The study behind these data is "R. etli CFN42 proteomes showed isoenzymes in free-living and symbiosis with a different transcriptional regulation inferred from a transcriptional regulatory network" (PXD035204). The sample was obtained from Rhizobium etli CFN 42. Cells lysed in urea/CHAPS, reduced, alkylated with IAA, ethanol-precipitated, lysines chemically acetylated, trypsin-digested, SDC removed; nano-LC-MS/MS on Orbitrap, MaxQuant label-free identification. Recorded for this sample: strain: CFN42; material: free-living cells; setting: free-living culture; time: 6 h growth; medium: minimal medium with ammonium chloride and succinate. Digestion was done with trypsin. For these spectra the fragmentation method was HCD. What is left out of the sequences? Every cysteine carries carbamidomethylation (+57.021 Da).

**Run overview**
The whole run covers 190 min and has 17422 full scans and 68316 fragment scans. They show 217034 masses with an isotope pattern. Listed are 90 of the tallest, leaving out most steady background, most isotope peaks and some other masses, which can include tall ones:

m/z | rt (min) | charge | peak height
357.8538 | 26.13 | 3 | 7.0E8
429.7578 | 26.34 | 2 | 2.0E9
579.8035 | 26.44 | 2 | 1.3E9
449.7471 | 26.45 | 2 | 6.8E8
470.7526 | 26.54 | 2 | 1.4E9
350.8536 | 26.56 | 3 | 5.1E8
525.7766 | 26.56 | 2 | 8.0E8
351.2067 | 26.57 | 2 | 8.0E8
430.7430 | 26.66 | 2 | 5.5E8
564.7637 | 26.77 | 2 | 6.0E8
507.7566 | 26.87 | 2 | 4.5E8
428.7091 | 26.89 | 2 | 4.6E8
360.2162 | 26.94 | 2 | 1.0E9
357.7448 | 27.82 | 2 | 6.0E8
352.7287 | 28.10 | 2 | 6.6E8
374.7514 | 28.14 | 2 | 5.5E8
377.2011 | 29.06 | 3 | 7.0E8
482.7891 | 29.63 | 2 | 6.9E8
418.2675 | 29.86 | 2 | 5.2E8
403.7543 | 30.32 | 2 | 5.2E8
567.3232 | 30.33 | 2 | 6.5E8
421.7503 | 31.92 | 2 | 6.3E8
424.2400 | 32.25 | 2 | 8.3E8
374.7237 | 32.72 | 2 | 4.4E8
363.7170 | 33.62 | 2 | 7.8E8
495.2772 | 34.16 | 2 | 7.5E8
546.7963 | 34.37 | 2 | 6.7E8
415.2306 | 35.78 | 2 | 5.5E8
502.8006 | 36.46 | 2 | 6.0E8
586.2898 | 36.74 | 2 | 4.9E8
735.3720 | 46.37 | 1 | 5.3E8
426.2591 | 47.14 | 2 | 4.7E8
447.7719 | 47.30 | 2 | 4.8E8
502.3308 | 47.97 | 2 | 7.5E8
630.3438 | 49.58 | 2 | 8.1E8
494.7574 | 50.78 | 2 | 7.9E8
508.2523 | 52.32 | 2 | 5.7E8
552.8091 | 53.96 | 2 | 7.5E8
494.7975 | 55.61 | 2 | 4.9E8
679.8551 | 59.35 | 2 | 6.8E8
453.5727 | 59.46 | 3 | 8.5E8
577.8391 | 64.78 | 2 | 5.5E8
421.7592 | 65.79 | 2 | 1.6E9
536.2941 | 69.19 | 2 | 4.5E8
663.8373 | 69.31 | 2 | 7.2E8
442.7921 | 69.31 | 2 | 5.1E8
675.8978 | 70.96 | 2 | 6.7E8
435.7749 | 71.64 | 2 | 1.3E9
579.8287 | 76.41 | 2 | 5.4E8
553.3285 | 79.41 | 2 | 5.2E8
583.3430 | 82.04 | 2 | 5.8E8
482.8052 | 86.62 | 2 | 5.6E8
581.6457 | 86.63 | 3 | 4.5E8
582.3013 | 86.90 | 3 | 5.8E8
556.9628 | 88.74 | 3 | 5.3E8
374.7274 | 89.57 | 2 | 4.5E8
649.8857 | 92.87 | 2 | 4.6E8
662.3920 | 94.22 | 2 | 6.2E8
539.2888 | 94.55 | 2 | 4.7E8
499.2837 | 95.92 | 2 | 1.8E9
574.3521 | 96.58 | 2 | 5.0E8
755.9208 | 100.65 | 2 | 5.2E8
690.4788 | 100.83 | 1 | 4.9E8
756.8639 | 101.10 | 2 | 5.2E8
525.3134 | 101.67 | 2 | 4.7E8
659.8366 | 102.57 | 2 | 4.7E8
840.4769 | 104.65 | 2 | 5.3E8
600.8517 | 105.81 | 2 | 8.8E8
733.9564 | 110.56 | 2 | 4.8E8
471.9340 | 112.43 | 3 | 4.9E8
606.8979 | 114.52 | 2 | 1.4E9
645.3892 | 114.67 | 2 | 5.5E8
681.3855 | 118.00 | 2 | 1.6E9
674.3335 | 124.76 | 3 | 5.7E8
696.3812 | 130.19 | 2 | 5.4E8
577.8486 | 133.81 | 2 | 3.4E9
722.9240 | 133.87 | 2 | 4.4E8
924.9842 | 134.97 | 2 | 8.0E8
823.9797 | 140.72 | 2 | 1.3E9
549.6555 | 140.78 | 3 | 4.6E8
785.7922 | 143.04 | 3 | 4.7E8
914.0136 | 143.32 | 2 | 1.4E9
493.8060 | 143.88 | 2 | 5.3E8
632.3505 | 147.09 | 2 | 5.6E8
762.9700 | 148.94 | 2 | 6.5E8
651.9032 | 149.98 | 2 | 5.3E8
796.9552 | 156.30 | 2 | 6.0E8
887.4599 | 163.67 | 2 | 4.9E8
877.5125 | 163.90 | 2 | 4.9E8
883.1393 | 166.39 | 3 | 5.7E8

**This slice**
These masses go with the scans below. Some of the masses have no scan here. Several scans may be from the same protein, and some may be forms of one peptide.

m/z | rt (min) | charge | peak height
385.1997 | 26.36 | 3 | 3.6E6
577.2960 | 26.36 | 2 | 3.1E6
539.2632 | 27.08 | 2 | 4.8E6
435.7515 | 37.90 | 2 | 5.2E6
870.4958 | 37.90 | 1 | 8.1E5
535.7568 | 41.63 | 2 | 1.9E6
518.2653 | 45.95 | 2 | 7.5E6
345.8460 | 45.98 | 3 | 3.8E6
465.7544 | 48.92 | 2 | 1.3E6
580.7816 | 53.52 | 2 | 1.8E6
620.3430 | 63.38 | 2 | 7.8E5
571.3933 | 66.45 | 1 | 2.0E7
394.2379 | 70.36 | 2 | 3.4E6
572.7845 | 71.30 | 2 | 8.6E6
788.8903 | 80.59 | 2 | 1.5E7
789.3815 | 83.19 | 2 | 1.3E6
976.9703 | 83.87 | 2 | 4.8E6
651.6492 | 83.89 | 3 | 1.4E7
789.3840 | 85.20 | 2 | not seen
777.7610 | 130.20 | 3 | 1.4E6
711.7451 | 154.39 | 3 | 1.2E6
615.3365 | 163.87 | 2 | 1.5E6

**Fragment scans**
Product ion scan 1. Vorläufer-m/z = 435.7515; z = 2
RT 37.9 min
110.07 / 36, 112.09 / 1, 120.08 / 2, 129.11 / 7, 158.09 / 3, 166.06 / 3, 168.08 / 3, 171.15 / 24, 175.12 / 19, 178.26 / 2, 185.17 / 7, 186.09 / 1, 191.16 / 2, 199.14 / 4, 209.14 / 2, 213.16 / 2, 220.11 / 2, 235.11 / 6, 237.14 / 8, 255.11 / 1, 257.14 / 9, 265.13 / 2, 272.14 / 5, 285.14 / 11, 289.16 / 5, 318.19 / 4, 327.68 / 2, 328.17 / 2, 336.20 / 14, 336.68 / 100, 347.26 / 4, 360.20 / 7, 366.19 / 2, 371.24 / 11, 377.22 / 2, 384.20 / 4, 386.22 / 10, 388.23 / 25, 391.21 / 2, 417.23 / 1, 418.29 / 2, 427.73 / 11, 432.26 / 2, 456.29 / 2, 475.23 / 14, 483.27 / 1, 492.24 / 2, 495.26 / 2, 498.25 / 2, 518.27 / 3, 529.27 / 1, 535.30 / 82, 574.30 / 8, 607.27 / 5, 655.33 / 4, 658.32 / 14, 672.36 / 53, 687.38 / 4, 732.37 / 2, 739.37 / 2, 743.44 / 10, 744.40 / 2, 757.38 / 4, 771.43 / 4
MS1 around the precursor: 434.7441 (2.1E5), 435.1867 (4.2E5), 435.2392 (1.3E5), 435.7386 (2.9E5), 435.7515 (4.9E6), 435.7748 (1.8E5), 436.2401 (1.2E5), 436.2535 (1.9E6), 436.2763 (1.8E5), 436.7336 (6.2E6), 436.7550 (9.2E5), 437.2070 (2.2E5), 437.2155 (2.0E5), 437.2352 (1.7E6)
Peak labels:
* 175.12 = y1
* 289.16 = y2
* 388.23 = y3
* 535.30 = y4
* 672.36 = y5
* 336.68 = y5^2+
* 771.43 = y6
* 386.22 = y6^2+
* 199.14 = b2
* 336.20 = b3
* 483.27 = b4
* 158.09 = y1-17
* 272.14 = y2-17
* 518.27 = y4-17
* 655.33 = y5-17
* 328.17 = y5-17^2+
* 318.19 = b3-18
* 171.15 = a2
* 209.14 = int. VH-28
* 237.14 = int. VH
* 257.14 = int. HF-28
* 285.14 = int. HF
* 384.20 = int. VHF
* 498.25 = int. HFVN
* 110.07 = immonium H
* 112.09 = immonium R-17
* 120.08 = immonium F
Suggested sequence: VVHFVNR
Estimated confidence: very strong
Source protein: Probable transcriptional regulator protein, MarR family (RHE_CH03011, Q2K5V8)
Probably co-isolated: QGLVDANR (2+, m/z 436.73): b2 186.09, y3 360.20, y4 475.23, y5 574.30, y6 687.38, y7 744.40

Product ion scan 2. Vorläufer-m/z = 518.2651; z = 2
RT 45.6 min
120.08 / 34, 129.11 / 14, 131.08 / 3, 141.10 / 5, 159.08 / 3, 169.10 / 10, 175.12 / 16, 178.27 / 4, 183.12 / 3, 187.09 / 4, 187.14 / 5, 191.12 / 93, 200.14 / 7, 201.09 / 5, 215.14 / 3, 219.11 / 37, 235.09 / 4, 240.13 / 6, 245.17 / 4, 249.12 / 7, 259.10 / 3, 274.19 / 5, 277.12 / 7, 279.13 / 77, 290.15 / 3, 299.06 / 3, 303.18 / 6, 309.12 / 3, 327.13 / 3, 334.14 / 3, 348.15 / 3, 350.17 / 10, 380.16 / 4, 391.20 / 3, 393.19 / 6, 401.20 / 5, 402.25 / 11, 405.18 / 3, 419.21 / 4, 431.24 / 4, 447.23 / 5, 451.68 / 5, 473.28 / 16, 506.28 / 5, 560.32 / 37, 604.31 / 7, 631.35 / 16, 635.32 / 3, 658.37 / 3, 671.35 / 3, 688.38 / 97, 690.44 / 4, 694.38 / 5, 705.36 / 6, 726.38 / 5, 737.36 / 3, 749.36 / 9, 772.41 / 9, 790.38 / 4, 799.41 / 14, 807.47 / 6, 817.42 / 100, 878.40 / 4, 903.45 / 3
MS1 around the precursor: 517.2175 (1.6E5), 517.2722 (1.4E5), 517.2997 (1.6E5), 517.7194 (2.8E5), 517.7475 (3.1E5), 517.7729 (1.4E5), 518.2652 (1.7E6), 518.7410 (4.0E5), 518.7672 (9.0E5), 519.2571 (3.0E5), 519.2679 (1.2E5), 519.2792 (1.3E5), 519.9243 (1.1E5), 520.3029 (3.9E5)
Peak labels:
* 175.12 = y1
* 274.19 = y2
* 402.25 = y3
* 473.28 = y4
* 560.32 = y5
* 631.35 = y6
* 688.38 = y7
* 817.42 = y8
* 219.11 = b2
* 348.15 = b3
* 405.18 = b4
* 671.35 = y7-17
* 799.41 = y8-18
* 191.12 = a2
* 249.12 = int. FE-28
* 277.12 = int. FE
* 334.14 = int. FEG
* 120.08 = immonium F
Suggested sequence: AFEGASAQVR
Estimated confidence: very strong
Source protein: Probable transcriptional regulator protein, MarR family (RHE_CH03011, Q2K5V8)
Probably co-isolated: ASENELSMR (2+, m/z 518.74): b2 159.08, y3 393.19, y4 506.28, y5 635.32, y6 749.36, y7 878.40

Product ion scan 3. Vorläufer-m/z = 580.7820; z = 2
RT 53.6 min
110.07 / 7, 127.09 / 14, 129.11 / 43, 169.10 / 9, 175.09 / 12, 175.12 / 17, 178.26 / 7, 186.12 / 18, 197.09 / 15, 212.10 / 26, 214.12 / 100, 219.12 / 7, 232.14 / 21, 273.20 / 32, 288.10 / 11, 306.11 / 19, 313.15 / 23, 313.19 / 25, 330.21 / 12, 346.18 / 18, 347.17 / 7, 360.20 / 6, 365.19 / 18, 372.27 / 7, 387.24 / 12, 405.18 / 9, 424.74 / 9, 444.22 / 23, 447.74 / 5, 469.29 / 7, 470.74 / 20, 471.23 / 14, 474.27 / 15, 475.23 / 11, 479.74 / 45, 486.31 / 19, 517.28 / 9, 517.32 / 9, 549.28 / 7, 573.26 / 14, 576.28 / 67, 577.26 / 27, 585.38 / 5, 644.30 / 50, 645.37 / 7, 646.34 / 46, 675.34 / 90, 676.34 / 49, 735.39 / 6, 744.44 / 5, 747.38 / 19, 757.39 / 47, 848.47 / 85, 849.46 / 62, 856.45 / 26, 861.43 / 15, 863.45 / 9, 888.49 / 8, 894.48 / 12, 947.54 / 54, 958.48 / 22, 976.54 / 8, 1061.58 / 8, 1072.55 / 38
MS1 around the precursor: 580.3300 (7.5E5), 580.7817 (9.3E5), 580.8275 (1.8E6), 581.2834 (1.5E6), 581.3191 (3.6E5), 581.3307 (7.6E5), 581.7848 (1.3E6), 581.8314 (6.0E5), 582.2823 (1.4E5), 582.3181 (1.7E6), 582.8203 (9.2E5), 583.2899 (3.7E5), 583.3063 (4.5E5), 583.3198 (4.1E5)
Peak labels:
* 175.12 = y1
* 232.14 = y2
* 549.28 = y5
* 646.34 = y6
* 747.38 = y7
* 861.43 = y8
* 958.48 = y9
* 479.74 = y9^2+
* 365.19 = y7-18^2+
* 894.48 = y9-64
* 447.74 = y9-64^2+
* 470.74 = y9-18^2+
* 471.23 = y9-17^2+
* 175.09 = a2
Suggested sequence: AMPNTPAM[Oxidation]VGR
Estimated confidence: very strong
Source protein: Pyrroline-5-carboxylate reductase (proC, Q2K5V4)
Probably co-isolated: GTM[Oxidation]VLAEPDGR (2+, m/z 581.28): b3 306.11, y3 347.17, b4 405.18, y4 444.22, y5 573.26, y6 644.30, y7 757.39, y8 856.45

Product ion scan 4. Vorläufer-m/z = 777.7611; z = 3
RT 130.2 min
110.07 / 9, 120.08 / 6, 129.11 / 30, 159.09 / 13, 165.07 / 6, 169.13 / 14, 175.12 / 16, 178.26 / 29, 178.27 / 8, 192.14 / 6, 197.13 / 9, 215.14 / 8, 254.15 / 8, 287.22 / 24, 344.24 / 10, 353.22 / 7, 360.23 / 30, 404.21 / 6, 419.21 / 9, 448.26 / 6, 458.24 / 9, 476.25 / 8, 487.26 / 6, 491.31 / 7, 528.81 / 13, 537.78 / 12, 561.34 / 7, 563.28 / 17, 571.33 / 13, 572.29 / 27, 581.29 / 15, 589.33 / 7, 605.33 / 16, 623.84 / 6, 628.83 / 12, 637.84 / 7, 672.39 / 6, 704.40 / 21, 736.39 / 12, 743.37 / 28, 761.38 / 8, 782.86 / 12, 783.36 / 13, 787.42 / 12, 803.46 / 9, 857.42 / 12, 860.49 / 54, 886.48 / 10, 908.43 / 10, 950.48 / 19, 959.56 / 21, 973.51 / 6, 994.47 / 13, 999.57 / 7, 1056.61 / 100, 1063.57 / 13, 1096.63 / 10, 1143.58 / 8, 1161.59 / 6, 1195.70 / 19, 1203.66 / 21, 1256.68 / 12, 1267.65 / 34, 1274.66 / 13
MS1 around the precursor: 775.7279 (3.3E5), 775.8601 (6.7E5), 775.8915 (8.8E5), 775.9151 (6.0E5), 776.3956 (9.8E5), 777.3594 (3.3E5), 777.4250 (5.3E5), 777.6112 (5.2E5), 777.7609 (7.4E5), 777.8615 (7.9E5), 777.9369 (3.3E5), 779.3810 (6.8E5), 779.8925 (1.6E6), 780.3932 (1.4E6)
Peak labels:
* 175.12 = y1
* 605.33 = y5
* 704.40 = y6
* 803.46 = y7
* 860.49 = y8
* 959.56 = y9
* 1056.61 = y10
* 528.81 = y10^2+
* 787.42 = b7
* 973.51 = b8
* 487.26 = b8^2+
* 537.78 = b9^2+
* 1161.59 = b10
* 581.29 = b10^2+
* 1274.66 = b11
* 637.84 = b11^2+
* 419.21 = b4-17
* 1143.58 = b10-18
* 572.29 = b10-18^2+
* 628.83 = b11-18^2+
* 169.13 = int. PV-28
* 197.13 = int. PV
* 215.14 = int. IT
* 254.15 = int. PVG
* 353.22 = int. PVGV
* 110.07 = immonium H
* 159.09 = immonium W
Suggested sequence: LANHITHWTSLPVGVVTLSER as its M+1 isotope
Estimated confidence: very strong
Source protein: Exopolyphosphatase protein (ppx1, Q2KC37)

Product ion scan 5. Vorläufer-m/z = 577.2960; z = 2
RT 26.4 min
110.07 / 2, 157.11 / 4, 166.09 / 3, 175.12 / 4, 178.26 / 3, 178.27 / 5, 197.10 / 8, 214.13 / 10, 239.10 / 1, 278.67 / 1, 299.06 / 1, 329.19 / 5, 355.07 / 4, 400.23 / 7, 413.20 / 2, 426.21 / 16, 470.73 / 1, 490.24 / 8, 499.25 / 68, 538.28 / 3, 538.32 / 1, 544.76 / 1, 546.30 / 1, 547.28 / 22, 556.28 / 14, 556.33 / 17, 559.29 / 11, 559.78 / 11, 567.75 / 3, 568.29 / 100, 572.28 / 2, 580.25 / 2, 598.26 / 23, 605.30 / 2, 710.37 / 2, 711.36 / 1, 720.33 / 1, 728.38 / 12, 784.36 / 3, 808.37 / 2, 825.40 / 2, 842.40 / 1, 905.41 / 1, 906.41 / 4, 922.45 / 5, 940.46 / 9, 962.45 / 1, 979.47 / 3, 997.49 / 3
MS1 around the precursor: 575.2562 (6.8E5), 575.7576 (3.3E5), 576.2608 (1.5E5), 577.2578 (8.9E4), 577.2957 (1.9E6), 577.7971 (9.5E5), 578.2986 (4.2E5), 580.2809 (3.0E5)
Peak labels:
* 175.12 = y1
* 329.19 = y3
* 556.33 = y5
* 278.67 = y5^2+
* 728.38 = y7
* 940.46 = y9
* 470.73 = y9^2+
* 214.13 = b2
* 426.21 = b4
* 598.26 = b6
* 825.40 = b8
* 413.20 = b8^2+
* 922.45 = b9
* 979.47 = b10
* 490.24 = b10^2+
* 157.11 = y1-18
* 710.37 = y7-18
* 711.36 = y7-17
* 197.10 = b2-17
* 580.25 = b6-18
* 808.37 = b8-17
* 962.45 = b10-17
* 568.29 = precursor-18^2+
Suggested sequence: GRPDGDARPGR
Estimated confidence: very strong
Source protein: Exopolyphosphatase protein (ppx1, Q2KC37)

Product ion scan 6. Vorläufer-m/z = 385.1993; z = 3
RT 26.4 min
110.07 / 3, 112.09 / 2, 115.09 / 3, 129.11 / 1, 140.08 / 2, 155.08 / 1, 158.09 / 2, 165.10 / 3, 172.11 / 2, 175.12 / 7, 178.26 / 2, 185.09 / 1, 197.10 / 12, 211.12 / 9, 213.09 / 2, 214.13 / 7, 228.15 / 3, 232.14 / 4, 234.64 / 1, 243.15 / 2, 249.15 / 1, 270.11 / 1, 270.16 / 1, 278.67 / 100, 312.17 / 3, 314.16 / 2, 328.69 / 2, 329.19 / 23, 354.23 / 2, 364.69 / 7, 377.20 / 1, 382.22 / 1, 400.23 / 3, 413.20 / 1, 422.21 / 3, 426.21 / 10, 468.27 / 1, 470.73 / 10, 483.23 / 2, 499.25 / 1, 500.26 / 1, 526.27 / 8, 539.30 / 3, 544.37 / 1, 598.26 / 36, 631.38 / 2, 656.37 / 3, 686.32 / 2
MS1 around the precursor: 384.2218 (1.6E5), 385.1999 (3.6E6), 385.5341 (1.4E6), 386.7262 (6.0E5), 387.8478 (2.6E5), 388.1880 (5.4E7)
Same neutral mass as scan 5, at another charge and at about the same time. Shared peaks include that scan's b2, b4, b6, b8^2+, y1, y3, y5^2+ and y9^2+.
Peak labels:
* 175.12 = y1
* 232.14 = y2
* 329.19 = y3
* 165.10 = y3^2+
* 243.15 = y4^2+
* 278.67 = y5^2+
* 364.69 = y7^2+
* 422.21 = y8^2+
* 470.73 = y9^2+
* 314.16 = y9^3+
* 214.13 = b2
* 426.21 = b4
* 483.23 = b5
* 598.26 = b6
* 413.20 = b8^2+
* 158.09 = y1-17
* 312.17 = y3-17
* 468.27 = y4-17
* 234.64 = y4-17^2+
* 270.16 = y5-17^2+
* 197.10 = b2-17
* 155.08 = int. PG
* 185.09 = int. PD-28
* 213.09 = int. PD
* 228.15 = int. AR
* 270.11 = int. PDG
* 382.22 = int. ARPG
* 112.09 = immonium R-17
Suggested sequence: GRPDGDARPGR
Estimated confidence: very strong
Source protein: Exopolyphosphatase protein (ppx1, Q2KC37)

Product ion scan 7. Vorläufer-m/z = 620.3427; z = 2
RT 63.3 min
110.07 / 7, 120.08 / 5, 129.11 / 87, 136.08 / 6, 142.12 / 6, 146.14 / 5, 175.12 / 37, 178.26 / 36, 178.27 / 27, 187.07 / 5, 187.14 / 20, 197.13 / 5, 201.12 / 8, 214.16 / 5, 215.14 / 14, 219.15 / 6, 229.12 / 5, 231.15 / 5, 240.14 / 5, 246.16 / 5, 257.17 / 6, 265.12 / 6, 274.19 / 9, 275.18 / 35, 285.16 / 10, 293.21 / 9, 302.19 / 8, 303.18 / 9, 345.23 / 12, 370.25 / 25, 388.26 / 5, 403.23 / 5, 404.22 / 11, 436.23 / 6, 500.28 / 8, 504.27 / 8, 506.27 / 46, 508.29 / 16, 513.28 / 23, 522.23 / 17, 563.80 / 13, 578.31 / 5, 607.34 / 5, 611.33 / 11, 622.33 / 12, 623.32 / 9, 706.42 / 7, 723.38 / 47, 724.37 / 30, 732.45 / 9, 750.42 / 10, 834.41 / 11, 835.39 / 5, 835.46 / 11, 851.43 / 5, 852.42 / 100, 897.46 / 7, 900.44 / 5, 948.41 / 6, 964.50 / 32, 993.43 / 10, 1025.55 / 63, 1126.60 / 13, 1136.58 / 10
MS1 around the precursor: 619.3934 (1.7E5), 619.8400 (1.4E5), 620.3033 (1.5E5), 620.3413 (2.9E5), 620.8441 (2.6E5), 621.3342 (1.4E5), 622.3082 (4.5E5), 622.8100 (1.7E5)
Peak labels: nothing assigned
Suggested sequence: no peptide assigned

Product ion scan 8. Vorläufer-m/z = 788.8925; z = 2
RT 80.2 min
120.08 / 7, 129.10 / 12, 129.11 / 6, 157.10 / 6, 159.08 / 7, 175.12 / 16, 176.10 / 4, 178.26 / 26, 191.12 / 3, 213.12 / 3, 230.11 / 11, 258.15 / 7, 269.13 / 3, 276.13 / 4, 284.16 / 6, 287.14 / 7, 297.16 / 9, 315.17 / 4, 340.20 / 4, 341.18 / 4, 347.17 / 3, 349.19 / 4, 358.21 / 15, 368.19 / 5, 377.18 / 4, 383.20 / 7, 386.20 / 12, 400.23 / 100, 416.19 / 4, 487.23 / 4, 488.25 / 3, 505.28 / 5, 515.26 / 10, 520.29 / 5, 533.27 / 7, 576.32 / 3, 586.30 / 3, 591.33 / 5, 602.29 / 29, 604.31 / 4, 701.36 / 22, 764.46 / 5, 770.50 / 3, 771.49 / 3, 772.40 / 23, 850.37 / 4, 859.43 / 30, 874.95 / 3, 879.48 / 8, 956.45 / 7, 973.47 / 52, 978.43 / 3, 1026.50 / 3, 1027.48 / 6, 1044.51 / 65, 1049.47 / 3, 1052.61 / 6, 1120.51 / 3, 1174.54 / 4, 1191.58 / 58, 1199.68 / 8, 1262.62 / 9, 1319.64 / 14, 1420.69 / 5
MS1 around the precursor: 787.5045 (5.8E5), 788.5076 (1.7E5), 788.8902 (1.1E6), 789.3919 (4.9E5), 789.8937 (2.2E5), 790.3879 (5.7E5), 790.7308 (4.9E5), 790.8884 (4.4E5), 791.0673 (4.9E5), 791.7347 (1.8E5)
Peak labels:
* 175.12 = y1
* 400.23 = y3
* 515.26 = y4
* 602.29 = y5
* 701.36 = y6
* 772.40 = y7
* 859.43 = y8
* 973.47 = y9
* 1044.51 = y10
* 1191.58 = y11
* 1262.62 = y12
* 1319.64 = y13
* 1420.69 = y14
* 157.10 = b2
* 258.15 = b3
* 315.17 = b4
* 386.20 = b5
* 533.27 = b6
* 604.31 = b7
* 383.20 = y3-17
* 956.45 = y9-17
* 1026.50 = y10-18
* 1027.48 = y10-17
* 1174.54 = y11-17
* 297.16 = b4-18
* 368.19 = b5-18
* 586.30 = b7-18
* 129.10 = a2
* 358.21 = a5
* 505.28 = a6
* 576.32 = a7
* 159.08 = int. TG
* 230.11 = int. TGA
* 276.13 = int. GAF
* 347.17 = int. GAFA
* 377.18 = int. TGAF
* 120.08 = immonium F
Suggested sequence: GVTGAFANSAVSDPQR
Estimated confidence: very strong
Source protein: Pyrroline-5-carboxylate reductase (proC, Q2K5V4)

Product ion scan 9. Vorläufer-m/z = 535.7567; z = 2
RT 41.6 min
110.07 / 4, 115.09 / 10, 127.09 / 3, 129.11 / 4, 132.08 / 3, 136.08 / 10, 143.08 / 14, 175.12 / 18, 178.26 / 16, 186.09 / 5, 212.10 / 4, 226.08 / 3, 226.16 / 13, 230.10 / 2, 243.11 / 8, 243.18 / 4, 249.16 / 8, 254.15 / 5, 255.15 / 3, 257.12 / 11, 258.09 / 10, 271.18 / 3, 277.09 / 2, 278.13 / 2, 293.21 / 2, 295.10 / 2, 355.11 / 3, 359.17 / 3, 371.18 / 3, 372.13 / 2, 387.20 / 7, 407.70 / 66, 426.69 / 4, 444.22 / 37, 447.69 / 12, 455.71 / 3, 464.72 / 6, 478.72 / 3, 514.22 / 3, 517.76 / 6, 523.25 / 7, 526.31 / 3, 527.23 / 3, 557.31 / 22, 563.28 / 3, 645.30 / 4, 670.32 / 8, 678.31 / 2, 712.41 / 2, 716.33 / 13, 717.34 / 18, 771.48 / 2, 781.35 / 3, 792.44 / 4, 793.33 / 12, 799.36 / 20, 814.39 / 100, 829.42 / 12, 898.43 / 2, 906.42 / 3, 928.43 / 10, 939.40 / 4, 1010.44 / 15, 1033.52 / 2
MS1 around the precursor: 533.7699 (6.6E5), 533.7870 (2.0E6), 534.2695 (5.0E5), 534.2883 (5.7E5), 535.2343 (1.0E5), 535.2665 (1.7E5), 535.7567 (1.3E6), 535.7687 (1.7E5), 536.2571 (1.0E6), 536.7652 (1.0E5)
Peak labels:
* 175.12 = y1
* 387.20 = y3
* 444.22 = y4
* 557.31 = y5
* 717.34 = y6
* 359.17 = y6^2+
* 814.39 = y7
* 407.70 = y7^2+
* 928.43 = y8
* 464.72 = y8^2+
* 143.08 = b2
* 257.12 = b3
* 455.71 = y8-18^2+
* 115.09 = a2
* 186.09 = int. AN
* 212.10 = int. NP
* 230.10 = int. PC-28
* 258.09 = int. PC
* 371.18 = int. PCI
* 372.13 = int. NPC
Suggested sequence: AANPCIGPDR
Estimated confidence: very strong
Source protein: Exopolyphosphatase protein (ppx1, Q2KC37)

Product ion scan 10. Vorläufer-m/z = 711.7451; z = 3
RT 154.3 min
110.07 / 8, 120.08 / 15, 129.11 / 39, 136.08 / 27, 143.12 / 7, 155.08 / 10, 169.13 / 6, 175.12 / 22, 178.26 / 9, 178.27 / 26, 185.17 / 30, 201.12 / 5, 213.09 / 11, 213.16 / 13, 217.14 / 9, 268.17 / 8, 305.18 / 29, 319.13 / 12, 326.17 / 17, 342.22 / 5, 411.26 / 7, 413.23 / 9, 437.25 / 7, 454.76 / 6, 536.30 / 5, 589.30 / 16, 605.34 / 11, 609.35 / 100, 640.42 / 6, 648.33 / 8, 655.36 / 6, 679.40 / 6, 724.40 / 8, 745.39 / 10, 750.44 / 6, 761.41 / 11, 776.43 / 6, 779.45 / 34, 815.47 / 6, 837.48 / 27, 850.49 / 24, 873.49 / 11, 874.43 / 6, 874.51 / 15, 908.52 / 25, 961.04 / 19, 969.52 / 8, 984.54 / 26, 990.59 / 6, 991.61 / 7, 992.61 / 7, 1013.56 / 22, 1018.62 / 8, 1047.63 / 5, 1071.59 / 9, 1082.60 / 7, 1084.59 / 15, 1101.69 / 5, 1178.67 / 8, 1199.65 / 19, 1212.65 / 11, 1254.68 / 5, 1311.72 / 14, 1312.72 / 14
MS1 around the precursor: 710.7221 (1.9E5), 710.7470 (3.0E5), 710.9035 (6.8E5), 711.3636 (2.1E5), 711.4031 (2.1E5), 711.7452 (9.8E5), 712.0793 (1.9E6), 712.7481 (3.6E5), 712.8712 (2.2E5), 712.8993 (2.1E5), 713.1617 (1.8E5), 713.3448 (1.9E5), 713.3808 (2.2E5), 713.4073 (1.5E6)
Peak labels:
* 175.12 = y1
* 413.23 = y3
* 609.35 = y5
* 305.18 = y5^2+
* 779.45 = y7
* 850.49 = y8
* 1013.56 = y9
* 1084.59 = y10
* 1311.72 = y13
* 961.04 = y20^2+
* 213.16 = b2
* 185.17 = a2
* 155.08 = int. PG
* 201.12 = int. VT
* 268.17 = int. PGI
* 411.26 = int. IPVT
* 110.07 = immonium H
* 136.08 = immonium Y
* 1312.72 = y13 13C
Suggested sequence: IVPGITAGIGGLAYAGIPVTHR
Estimated confidence: strong
Source protein: uroporphyrinogen-III C-methyltransferase (cobA, Q2K7C5)

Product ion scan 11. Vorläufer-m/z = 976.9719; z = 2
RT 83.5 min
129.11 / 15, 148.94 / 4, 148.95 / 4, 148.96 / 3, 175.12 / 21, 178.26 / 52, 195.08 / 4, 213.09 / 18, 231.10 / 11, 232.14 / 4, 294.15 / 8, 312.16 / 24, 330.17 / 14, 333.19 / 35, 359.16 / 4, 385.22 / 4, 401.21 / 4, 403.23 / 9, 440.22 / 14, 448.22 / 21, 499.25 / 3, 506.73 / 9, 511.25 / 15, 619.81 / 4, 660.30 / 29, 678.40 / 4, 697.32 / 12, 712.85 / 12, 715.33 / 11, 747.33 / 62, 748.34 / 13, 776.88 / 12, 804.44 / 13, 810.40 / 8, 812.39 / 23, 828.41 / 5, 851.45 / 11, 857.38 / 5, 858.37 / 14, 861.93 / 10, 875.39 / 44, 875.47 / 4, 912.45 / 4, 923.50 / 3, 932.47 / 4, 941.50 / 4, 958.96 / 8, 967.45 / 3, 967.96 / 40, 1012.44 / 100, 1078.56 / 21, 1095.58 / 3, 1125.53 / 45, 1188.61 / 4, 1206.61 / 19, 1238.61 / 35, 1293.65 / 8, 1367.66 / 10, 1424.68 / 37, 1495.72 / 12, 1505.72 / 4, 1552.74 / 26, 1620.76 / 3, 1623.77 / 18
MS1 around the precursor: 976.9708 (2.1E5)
Peak labels:
* 175.12 = y1
* 333.19 = y3
* 448.22 = y4
* 660.30 = y6
* 747.33 = y7
* 875.39 = y8
* 1012.44 = y9
* 506.73 = y9^2+
* 1125.53 = y10
* 1238.61 = y11
* 619.81 = y11^2+
* 1367.66 = y12
* 1424.68 = y13
* 712.85 = y13^2+
* 1495.72 = y14
* 1552.74 = y15
* 776.88 = y15^2+
* 1623.77 = y16
* 812.39 = y16^2+
* 861.93 = y17^2+
* 912.45 = y18^2+
* 231.10 = b2
* 330.17 = b3
* 401.21 = b4
* 715.33 = b8
* 828.41 = b9
* 941.50 = b10
* 1078.56 = b11
* 1206.61 = b12
* 1293.65 = b13
* 1505.72 = b15
* 1620.76 = b16
* 857.38 = y8-18
* 858.37 = y8-17
* 213.09 = b2-18
* 312.16 = b3-18
* 440.22 = b5-18
* 511.25 = b6-18
* 697.32 = b8-18
* 810.40 = b9-18
* 1188.61 = b12-18
* 967.96 = precursor-18^2+
Suggested sequence: ETVAGAGELLHQSPDDASR
Estimated confidence: very strong
Source protein: Pyrroline-5-carboxylate reductase (proC, Q2K5V4)

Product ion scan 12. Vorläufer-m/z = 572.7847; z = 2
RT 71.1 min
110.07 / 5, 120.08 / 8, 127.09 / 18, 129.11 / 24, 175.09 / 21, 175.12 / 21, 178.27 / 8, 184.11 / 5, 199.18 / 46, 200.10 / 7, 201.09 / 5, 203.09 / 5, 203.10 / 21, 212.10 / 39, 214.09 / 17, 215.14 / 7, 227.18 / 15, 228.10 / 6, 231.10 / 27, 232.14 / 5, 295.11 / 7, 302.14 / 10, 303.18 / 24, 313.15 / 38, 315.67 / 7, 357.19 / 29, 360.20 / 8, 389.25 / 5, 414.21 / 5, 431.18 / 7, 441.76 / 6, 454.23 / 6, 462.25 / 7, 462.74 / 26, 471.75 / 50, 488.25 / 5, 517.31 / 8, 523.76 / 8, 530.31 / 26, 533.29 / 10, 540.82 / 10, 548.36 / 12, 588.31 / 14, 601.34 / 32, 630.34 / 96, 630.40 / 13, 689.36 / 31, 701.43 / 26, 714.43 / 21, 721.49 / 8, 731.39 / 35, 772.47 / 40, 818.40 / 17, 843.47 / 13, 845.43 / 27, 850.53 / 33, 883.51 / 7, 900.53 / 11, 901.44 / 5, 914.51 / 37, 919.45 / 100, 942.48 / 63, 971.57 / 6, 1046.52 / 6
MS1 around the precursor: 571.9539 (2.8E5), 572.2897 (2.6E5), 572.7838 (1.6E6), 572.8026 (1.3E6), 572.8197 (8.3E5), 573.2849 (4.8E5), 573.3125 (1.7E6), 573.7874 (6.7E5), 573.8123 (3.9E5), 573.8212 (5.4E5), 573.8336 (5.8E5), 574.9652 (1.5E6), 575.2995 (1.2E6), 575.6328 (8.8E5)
Against scan 3, the neutral mass is about 15.99 Da lighter. The peaks in common include that scan's y1 and y2. Shifted by that mass: that scan's y5 to 533.29, y6 to 630.34, y7 to 731.39, y8 to 845.43, y9 to 942.48.
Peak labels:
* 175.12 = y1
* 232.14 = y2
* 462.25 = y4
* 533.29 = y5
* 630.34 = y6
* 315.67 = y6^2+
* 731.39 = y7
* 845.43 = y8
* 942.48 = y9
* 471.75 = y9^2+
* 203.09 = b2
* 357.19 = y7-18^2+
* 414.21 = y8-18^2+
* 462.74 = y9-18^2+
* 175.09 = a2
* 313.15 = int. PNT
Suggested sequence: AMPNTPAMVGR
Estimated confidence: very strong
Source protein: Pyrroline-5-carboxylate reductase (proC, Q2K5V4)
Probably co-isolated: TEAELAGIANR (2+, m/z 572.80): b2 231.10, b3 302.14, y3 360.20, b4 431.18, y5 530.31, y6 601.34, y7 714.43, y8 843.47, y9 914.51

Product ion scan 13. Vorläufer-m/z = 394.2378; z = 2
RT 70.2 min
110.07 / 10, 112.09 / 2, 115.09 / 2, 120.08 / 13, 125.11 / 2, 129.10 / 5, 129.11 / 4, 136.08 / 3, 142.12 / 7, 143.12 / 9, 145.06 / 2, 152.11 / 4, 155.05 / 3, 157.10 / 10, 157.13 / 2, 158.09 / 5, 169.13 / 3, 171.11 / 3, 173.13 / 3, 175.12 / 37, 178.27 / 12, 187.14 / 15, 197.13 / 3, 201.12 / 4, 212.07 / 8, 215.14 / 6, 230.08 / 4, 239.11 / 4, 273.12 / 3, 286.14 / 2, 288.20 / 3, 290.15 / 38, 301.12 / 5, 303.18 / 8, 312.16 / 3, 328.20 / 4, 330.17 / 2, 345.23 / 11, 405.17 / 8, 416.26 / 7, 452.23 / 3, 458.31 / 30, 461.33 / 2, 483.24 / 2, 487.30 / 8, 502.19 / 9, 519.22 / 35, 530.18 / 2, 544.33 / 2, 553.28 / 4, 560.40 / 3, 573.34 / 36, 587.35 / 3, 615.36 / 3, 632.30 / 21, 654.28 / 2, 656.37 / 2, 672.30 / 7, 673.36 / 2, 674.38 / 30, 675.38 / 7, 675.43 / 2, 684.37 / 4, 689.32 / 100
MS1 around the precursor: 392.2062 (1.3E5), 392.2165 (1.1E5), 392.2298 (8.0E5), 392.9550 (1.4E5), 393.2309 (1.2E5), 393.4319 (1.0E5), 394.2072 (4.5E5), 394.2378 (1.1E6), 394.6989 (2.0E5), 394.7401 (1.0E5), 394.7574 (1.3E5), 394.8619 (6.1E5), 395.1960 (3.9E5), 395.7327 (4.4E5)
Peak labels:
* 175.12 = y1
* 288.20 = y2
* 345.23 = y3
* 458.31 = y4
* 573.34 = y5
* 674.38 = y6
* 215.14 = b2
* 330.17 = b3
* 158.09 = y1-17
* 328.20 = y3-17
* 656.37 = y6-18
* 197.13 = b2-18
* 312.16 = b3-18
* 187.14 = a2
* 286.14 = int. DLG
* 112.09 = immonium R-17
Suggested sequence: LTDLGIR
Estimated confidence: very strong
Source protein: Probable amino acid ABC transporter, permease protein (RHE_PF00411, Q2JYN5)

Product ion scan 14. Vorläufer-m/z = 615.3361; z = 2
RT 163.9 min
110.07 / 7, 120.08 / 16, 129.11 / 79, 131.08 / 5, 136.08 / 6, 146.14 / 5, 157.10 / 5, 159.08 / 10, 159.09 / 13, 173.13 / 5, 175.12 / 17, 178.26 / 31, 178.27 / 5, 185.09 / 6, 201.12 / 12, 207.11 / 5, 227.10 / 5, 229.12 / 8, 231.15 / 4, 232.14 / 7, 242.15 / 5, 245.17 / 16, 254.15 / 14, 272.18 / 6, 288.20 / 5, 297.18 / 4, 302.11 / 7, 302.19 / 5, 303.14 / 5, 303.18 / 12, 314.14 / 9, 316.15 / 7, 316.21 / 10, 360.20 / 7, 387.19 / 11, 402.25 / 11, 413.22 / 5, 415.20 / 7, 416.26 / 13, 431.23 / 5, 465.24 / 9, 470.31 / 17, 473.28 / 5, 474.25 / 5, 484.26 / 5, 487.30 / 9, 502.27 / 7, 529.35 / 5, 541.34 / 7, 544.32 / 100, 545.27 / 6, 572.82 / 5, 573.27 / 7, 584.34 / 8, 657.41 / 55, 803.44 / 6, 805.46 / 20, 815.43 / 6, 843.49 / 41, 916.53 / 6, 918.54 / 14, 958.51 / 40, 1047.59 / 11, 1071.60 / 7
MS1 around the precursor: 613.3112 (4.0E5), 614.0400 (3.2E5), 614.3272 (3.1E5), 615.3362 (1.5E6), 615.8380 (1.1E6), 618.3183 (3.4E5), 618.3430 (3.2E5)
Peak labels:
* 175.12 = y1
* 232.14 = y2
* 303.18 = y3
* 416.26 = y4
* 487.30 = y5
* 544.32 = y6
* 657.41 = y7
* 843.49 = y8
* 958.51 = y9
* 1071.60 = y10
* 159.08 = b2
* 387.19 = b4
* 573.27 = b5
* 254.15 = b3-18
* 131.08 = a2
* 545.27 = a5
* 173.13 = int. SL-28
* 201.12 = int. SL
* 229.12 = int. LD
* 242.15 = int. LGA
* 302.11 = int. DW
* 316.15 = int. SLD
* 415.20 = int. LDW
* 159.09 = immonium W
Suggested sequence: ASLDWLGALAGR
Estimated confidence: very strong
Source protein: uroporphyrinogen-III C-methyltransferase (cobA, Q2K7C5)

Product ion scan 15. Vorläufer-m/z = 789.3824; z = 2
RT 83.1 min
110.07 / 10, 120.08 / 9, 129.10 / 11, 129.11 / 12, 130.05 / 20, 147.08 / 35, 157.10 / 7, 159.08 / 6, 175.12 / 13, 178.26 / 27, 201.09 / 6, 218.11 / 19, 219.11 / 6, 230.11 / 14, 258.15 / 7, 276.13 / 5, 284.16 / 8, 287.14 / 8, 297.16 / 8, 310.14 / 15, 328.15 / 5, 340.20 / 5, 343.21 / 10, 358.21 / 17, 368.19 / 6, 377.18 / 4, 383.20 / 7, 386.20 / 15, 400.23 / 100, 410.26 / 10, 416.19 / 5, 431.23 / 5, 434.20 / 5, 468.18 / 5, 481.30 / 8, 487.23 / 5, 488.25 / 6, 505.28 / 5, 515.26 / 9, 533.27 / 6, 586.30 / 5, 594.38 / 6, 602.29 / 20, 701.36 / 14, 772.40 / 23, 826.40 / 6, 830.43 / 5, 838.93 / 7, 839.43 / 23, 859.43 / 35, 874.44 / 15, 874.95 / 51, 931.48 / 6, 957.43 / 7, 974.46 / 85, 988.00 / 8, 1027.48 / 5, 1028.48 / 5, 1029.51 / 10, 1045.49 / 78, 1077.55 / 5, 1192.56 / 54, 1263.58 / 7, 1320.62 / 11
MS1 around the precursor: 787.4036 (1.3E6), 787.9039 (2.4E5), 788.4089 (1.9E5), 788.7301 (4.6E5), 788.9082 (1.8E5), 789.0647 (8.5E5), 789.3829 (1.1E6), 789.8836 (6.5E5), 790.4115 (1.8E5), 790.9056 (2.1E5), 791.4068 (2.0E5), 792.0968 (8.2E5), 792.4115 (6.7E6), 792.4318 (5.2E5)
Against scan 8, this peptide measures about 0.98 Da heavier. The peaks in common include scan 8's b6, y1, y3, y4, y5, y6, y7 and y8. Moved by the same mass: scan 8's y9 to 974.46, y10 to 1045.49, y11 to 1192.56, y13 to 1320.62.
Peak labels:
* 175.12 = y1
* 400.23 = y3
* 515.26 = y4
* 602.29 = y5
* 701.36 = y6
* 772.40 = y7
* 859.43 = y8
* 974.46 = y9
* 1045.49 = y10
* 1192.56 = y11
* 1320.62 = y13
* 157.10 = b2
* 258.15 = b3
* 386.20 = b5
* 533.27 = b6
* 383.20 = y3-17
* 957.43 = y9-17
* 1027.48 = y10-18
* 297.16 = b4-18
* 368.19 = b5-18
* 586.30 = b7-18
* 129.10 = a2
* 358.21 = a5
* 505.28 = a6
* 159.08 = int. TG
* 219.11 = int. AF
* 230.11 = int. TGA
* 276.13 = int. GAF
* 377.18 = int. TGAF
* 120.08 = immonium F
* 1028.48 = y10-18 13C
Suggested sequence: GVTGAFAN[Deamidated]SAVSDPQR
Estimated confidence: very strong
Source protein: Pyrroline-5-carboxylate reductase (proC, Q2K5V4)

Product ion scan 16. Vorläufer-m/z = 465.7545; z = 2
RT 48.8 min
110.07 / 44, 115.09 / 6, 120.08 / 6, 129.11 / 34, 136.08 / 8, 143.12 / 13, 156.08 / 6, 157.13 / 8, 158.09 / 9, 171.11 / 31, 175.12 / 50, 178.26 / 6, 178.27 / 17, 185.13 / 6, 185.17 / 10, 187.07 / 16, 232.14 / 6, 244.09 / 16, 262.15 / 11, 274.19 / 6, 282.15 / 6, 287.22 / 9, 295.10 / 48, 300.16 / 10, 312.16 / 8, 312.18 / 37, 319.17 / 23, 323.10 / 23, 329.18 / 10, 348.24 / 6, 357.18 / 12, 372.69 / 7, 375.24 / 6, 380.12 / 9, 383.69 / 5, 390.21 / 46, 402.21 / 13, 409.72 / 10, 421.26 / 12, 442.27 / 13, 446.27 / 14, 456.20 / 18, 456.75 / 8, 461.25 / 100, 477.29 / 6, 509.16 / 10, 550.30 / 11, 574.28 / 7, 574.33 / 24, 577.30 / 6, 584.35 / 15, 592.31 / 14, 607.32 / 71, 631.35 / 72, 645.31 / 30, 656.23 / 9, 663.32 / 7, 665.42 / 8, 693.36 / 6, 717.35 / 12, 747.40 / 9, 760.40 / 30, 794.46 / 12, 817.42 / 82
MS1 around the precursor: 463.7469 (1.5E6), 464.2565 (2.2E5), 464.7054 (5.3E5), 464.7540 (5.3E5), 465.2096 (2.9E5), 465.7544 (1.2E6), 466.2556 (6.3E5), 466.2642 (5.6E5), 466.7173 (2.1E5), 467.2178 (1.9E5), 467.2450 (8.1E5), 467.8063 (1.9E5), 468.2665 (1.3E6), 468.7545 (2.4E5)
Peak labels:
* 175.12 = y1
* 232.14 = y2
* 319.17 = y3
* 390.21 = y4
* 461.25 = y5
* 574.33 = y6
* 631.35 = y7
* 760.40 = y8
* 817.42 = y9
* 171.11 = b2
* 300.16 = b3
* 357.18 = b4
* 158.09 = y1-17
* 282.15 = b3-18
* 143.12 = a2
* 329.18 = a4
* 456.75 = precursor-18^2+
* 157.13 = int. LA-28
* 185.13 = int. LA
* 187.07 = int. GE
* 244.09 = int. GEG
Suggested sequence: LGEGLAASGR
Estimated confidence: very strong
Source protein: Exopolyphosphatase protein (ppx1, Q2KC37)

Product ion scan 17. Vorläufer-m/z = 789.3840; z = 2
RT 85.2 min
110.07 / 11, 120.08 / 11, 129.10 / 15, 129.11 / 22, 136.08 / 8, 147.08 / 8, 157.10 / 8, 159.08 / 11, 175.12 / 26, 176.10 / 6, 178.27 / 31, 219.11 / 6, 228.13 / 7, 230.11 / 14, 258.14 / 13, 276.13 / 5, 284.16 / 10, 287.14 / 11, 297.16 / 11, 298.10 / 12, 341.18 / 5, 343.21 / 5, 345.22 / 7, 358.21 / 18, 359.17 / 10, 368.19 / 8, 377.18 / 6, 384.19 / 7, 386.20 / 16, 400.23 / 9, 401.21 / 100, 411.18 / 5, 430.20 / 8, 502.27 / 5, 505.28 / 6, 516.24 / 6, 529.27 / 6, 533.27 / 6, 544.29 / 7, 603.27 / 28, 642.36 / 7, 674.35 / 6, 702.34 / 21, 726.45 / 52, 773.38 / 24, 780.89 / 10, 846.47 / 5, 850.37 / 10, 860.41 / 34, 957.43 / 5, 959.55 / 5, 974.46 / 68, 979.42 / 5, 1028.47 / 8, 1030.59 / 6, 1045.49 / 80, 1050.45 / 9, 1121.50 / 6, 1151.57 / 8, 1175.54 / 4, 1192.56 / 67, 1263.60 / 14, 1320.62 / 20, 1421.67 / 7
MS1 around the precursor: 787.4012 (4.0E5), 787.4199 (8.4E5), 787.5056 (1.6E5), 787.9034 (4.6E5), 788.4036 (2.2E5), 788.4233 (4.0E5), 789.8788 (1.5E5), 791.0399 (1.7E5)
Same precursor as scan 15, but 2 min later. A modification may sit on another residue here, which would move the fragments between the two sites. Shared peaks include that scan's b3, b5, b6, y1, y9, y10, y11 and y13.
Peak labels:
* 175.12 = y1
* 401.21 = y3
* 516.24 = y4
* 603.27 = y5
* 702.34 = y6
* 773.38 = y7
* 860.41 = y8
* 974.46 = y9
* 1045.49 = y10
* 1192.56 = y11
* 1263.60 = y12
* 1320.62 = y13
* 1421.67 = y14
* 157.10 = b2
* 258.14 = b3
* 386.20 = b5
* 533.27 = b6
* 287.14 = y2-17
* 384.19 = y3-17
* 957.43 = y9-17
* 1028.47 = y10-17
* 1175.54 = y11-17
* 297.16 = b4-18
* 368.19 = b5-18
* 129.10 = a2
* 358.21 = a5
* 505.28 = a6
* 159.08 = int. TG
* 219.11 = int. AF
* 230.11 = int. TGA
* 276.13 = int. GAF
* 377.18 = int. TGAF
* 120.08 = immonium F
Suggested sequence: GVTGAFANSAVSDPQ[Deamidated]R
Estimated confidence: very strong
Source protein: Pyrroline-5-carboxylate reductase (proC, Q2K5V4)

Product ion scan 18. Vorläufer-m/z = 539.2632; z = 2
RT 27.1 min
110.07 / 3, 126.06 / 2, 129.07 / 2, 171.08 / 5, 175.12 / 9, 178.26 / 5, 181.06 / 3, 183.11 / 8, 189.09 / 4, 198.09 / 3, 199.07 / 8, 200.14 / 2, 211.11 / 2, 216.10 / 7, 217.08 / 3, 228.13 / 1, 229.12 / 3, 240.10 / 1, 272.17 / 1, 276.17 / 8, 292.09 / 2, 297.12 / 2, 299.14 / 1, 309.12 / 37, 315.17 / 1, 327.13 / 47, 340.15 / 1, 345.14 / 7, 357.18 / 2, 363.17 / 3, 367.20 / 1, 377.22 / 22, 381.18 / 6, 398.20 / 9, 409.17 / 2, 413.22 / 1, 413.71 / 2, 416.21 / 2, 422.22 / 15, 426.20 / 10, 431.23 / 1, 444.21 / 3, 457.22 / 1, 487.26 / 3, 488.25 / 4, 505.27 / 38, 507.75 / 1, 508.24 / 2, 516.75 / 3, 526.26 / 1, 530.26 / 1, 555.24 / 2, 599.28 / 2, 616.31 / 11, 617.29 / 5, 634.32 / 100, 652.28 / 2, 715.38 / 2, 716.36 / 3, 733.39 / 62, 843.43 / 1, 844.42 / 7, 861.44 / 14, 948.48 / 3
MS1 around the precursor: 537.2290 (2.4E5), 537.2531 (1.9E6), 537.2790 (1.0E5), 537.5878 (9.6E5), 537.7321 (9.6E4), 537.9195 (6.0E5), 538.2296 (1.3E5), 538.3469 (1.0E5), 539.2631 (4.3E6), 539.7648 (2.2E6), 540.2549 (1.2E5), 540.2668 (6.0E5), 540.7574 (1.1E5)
Peak labels:
* 175.12 = y1
* 276.17 = y2
* 377.22 = y3
* 505.27 = y4
* 634.32 = y5
* 733.39 = y6
* 367.20 = y6^2+
* 861.44 = y7
* 431.23 = y7^2+
* 948.48 = y8
* 217.08 = b2
* 345.14 = b3
* 444.21 = b4
* 487.26 = y4-18
* 488.25 = y4-17
* 616.31 = y5-18
* 617.29 = y5-17
* 715.38 = y6-18
* 716.36 = y6-17
* 843.43 = y7-18
* 844.42 = y7-17
* 422.22 = y7-18^2+
* 199.07 = b2-18
* 327.13 = b3-18
* 426.20 = b4-18
* 555.24 = b5-18
* 189.09 = a2
* 416.21 = a4
* 530.26 = precursor-18^2+
* 198.09 = int. SQ-18
* 200.14 = int. QV-28
* 211.11 = int. VE-18
* 216.10 = int. SQ
* 228.13 = int. QV
* 229.12 = int. VE
* 315.17 = int. SQV
* 357.18 = int. QVE
Suggested sequence: ESQVEQTTR
Estimated confidence: very strong
Source protein: Exopolyphosphatase protein (ppx1, Q2KC37)

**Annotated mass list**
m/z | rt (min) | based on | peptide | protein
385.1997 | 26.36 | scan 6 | GRPDGDARPGR | ppx1
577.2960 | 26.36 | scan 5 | GRPDGDARPGR | ppx1
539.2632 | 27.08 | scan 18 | ESQVEQTTR | ppx1
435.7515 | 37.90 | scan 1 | VVHFVNR | Probable transcriptional regulator protein, MarR family (Q2K5V8)
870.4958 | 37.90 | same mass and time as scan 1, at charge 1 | VVHFVNR | Probable transcriptional regulator protein, MarR family (Q2K5V8)
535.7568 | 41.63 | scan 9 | AANPCIGPDR | ppx1
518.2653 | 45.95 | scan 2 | AFEGASAQVR | Probable transcriptional regulator protein, MarR family (Q2K5V8)
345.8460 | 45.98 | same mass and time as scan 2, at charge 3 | AFEGASAQVR | Probable transcriptional regulator protein, MarR family (Q2K5V8)
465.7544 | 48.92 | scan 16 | LGEGLAASGR | ppx1
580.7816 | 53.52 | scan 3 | AMPNTPAM[Oxidation]VGR | proC
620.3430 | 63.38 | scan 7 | unassigned | -
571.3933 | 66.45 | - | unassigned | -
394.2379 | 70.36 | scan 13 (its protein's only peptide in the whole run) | LTDLGIR | Probable amino acid ABC transporter, permease protein (Q2JYN5) (rests on one peptide)
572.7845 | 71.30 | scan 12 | AMPNTPAMVGR | proC
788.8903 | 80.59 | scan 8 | GVTGAFANSAVSDPQR | proC
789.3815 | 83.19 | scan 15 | GVTGAFAN[Deamidated]SAVSDPQR | proC
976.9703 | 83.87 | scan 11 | ETVAGAGELLHQSPDDASR | proC
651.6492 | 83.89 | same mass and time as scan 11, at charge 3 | ETVAGAGELLHQSPDDASR | proC
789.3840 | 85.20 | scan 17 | GVTGAFANSAVSDPQ[Deamidated]R | proC
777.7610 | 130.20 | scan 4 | LANHITHWTSLPVGVVTLSER as its M+1 isotope | ppx1
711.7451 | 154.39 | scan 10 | IVPGITAGIGGLAYAGIPVTHR | cobA
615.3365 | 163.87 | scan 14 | ASLDWLGALAGR | cobA

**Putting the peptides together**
- Scans 1 and 2: 2 peptides of Probable transcriptional regulator protein, MarR family (RHE_CH03011, Q2K5V8). These scans cover residues 42-48 and 119-128 of its 145 residues.
- Scans 3, 8, 11, 12, 15 and 17: 3 peptides of Pyrroline-5-carboxylate reductase (proC, Q2K5V4). These scans cover residues 123-149 and 212-230 of its 275 residues.
- Scans 4, 5, 6, 9, 16 and 18: 5 peptides of Exopolyphosphatase protein (ppx1, Q2KC37). These scans cover residues 48-56, 73-83, 134-143, 252-272 and 363-372 of its 429 residues.
- Scans 10 and 14: 2 peptides of uroporphyrinogen-III C-methyltransferase (cobA, Q2K7C5). These scans cover residues 125-146 and 253-264 of its 279 residues.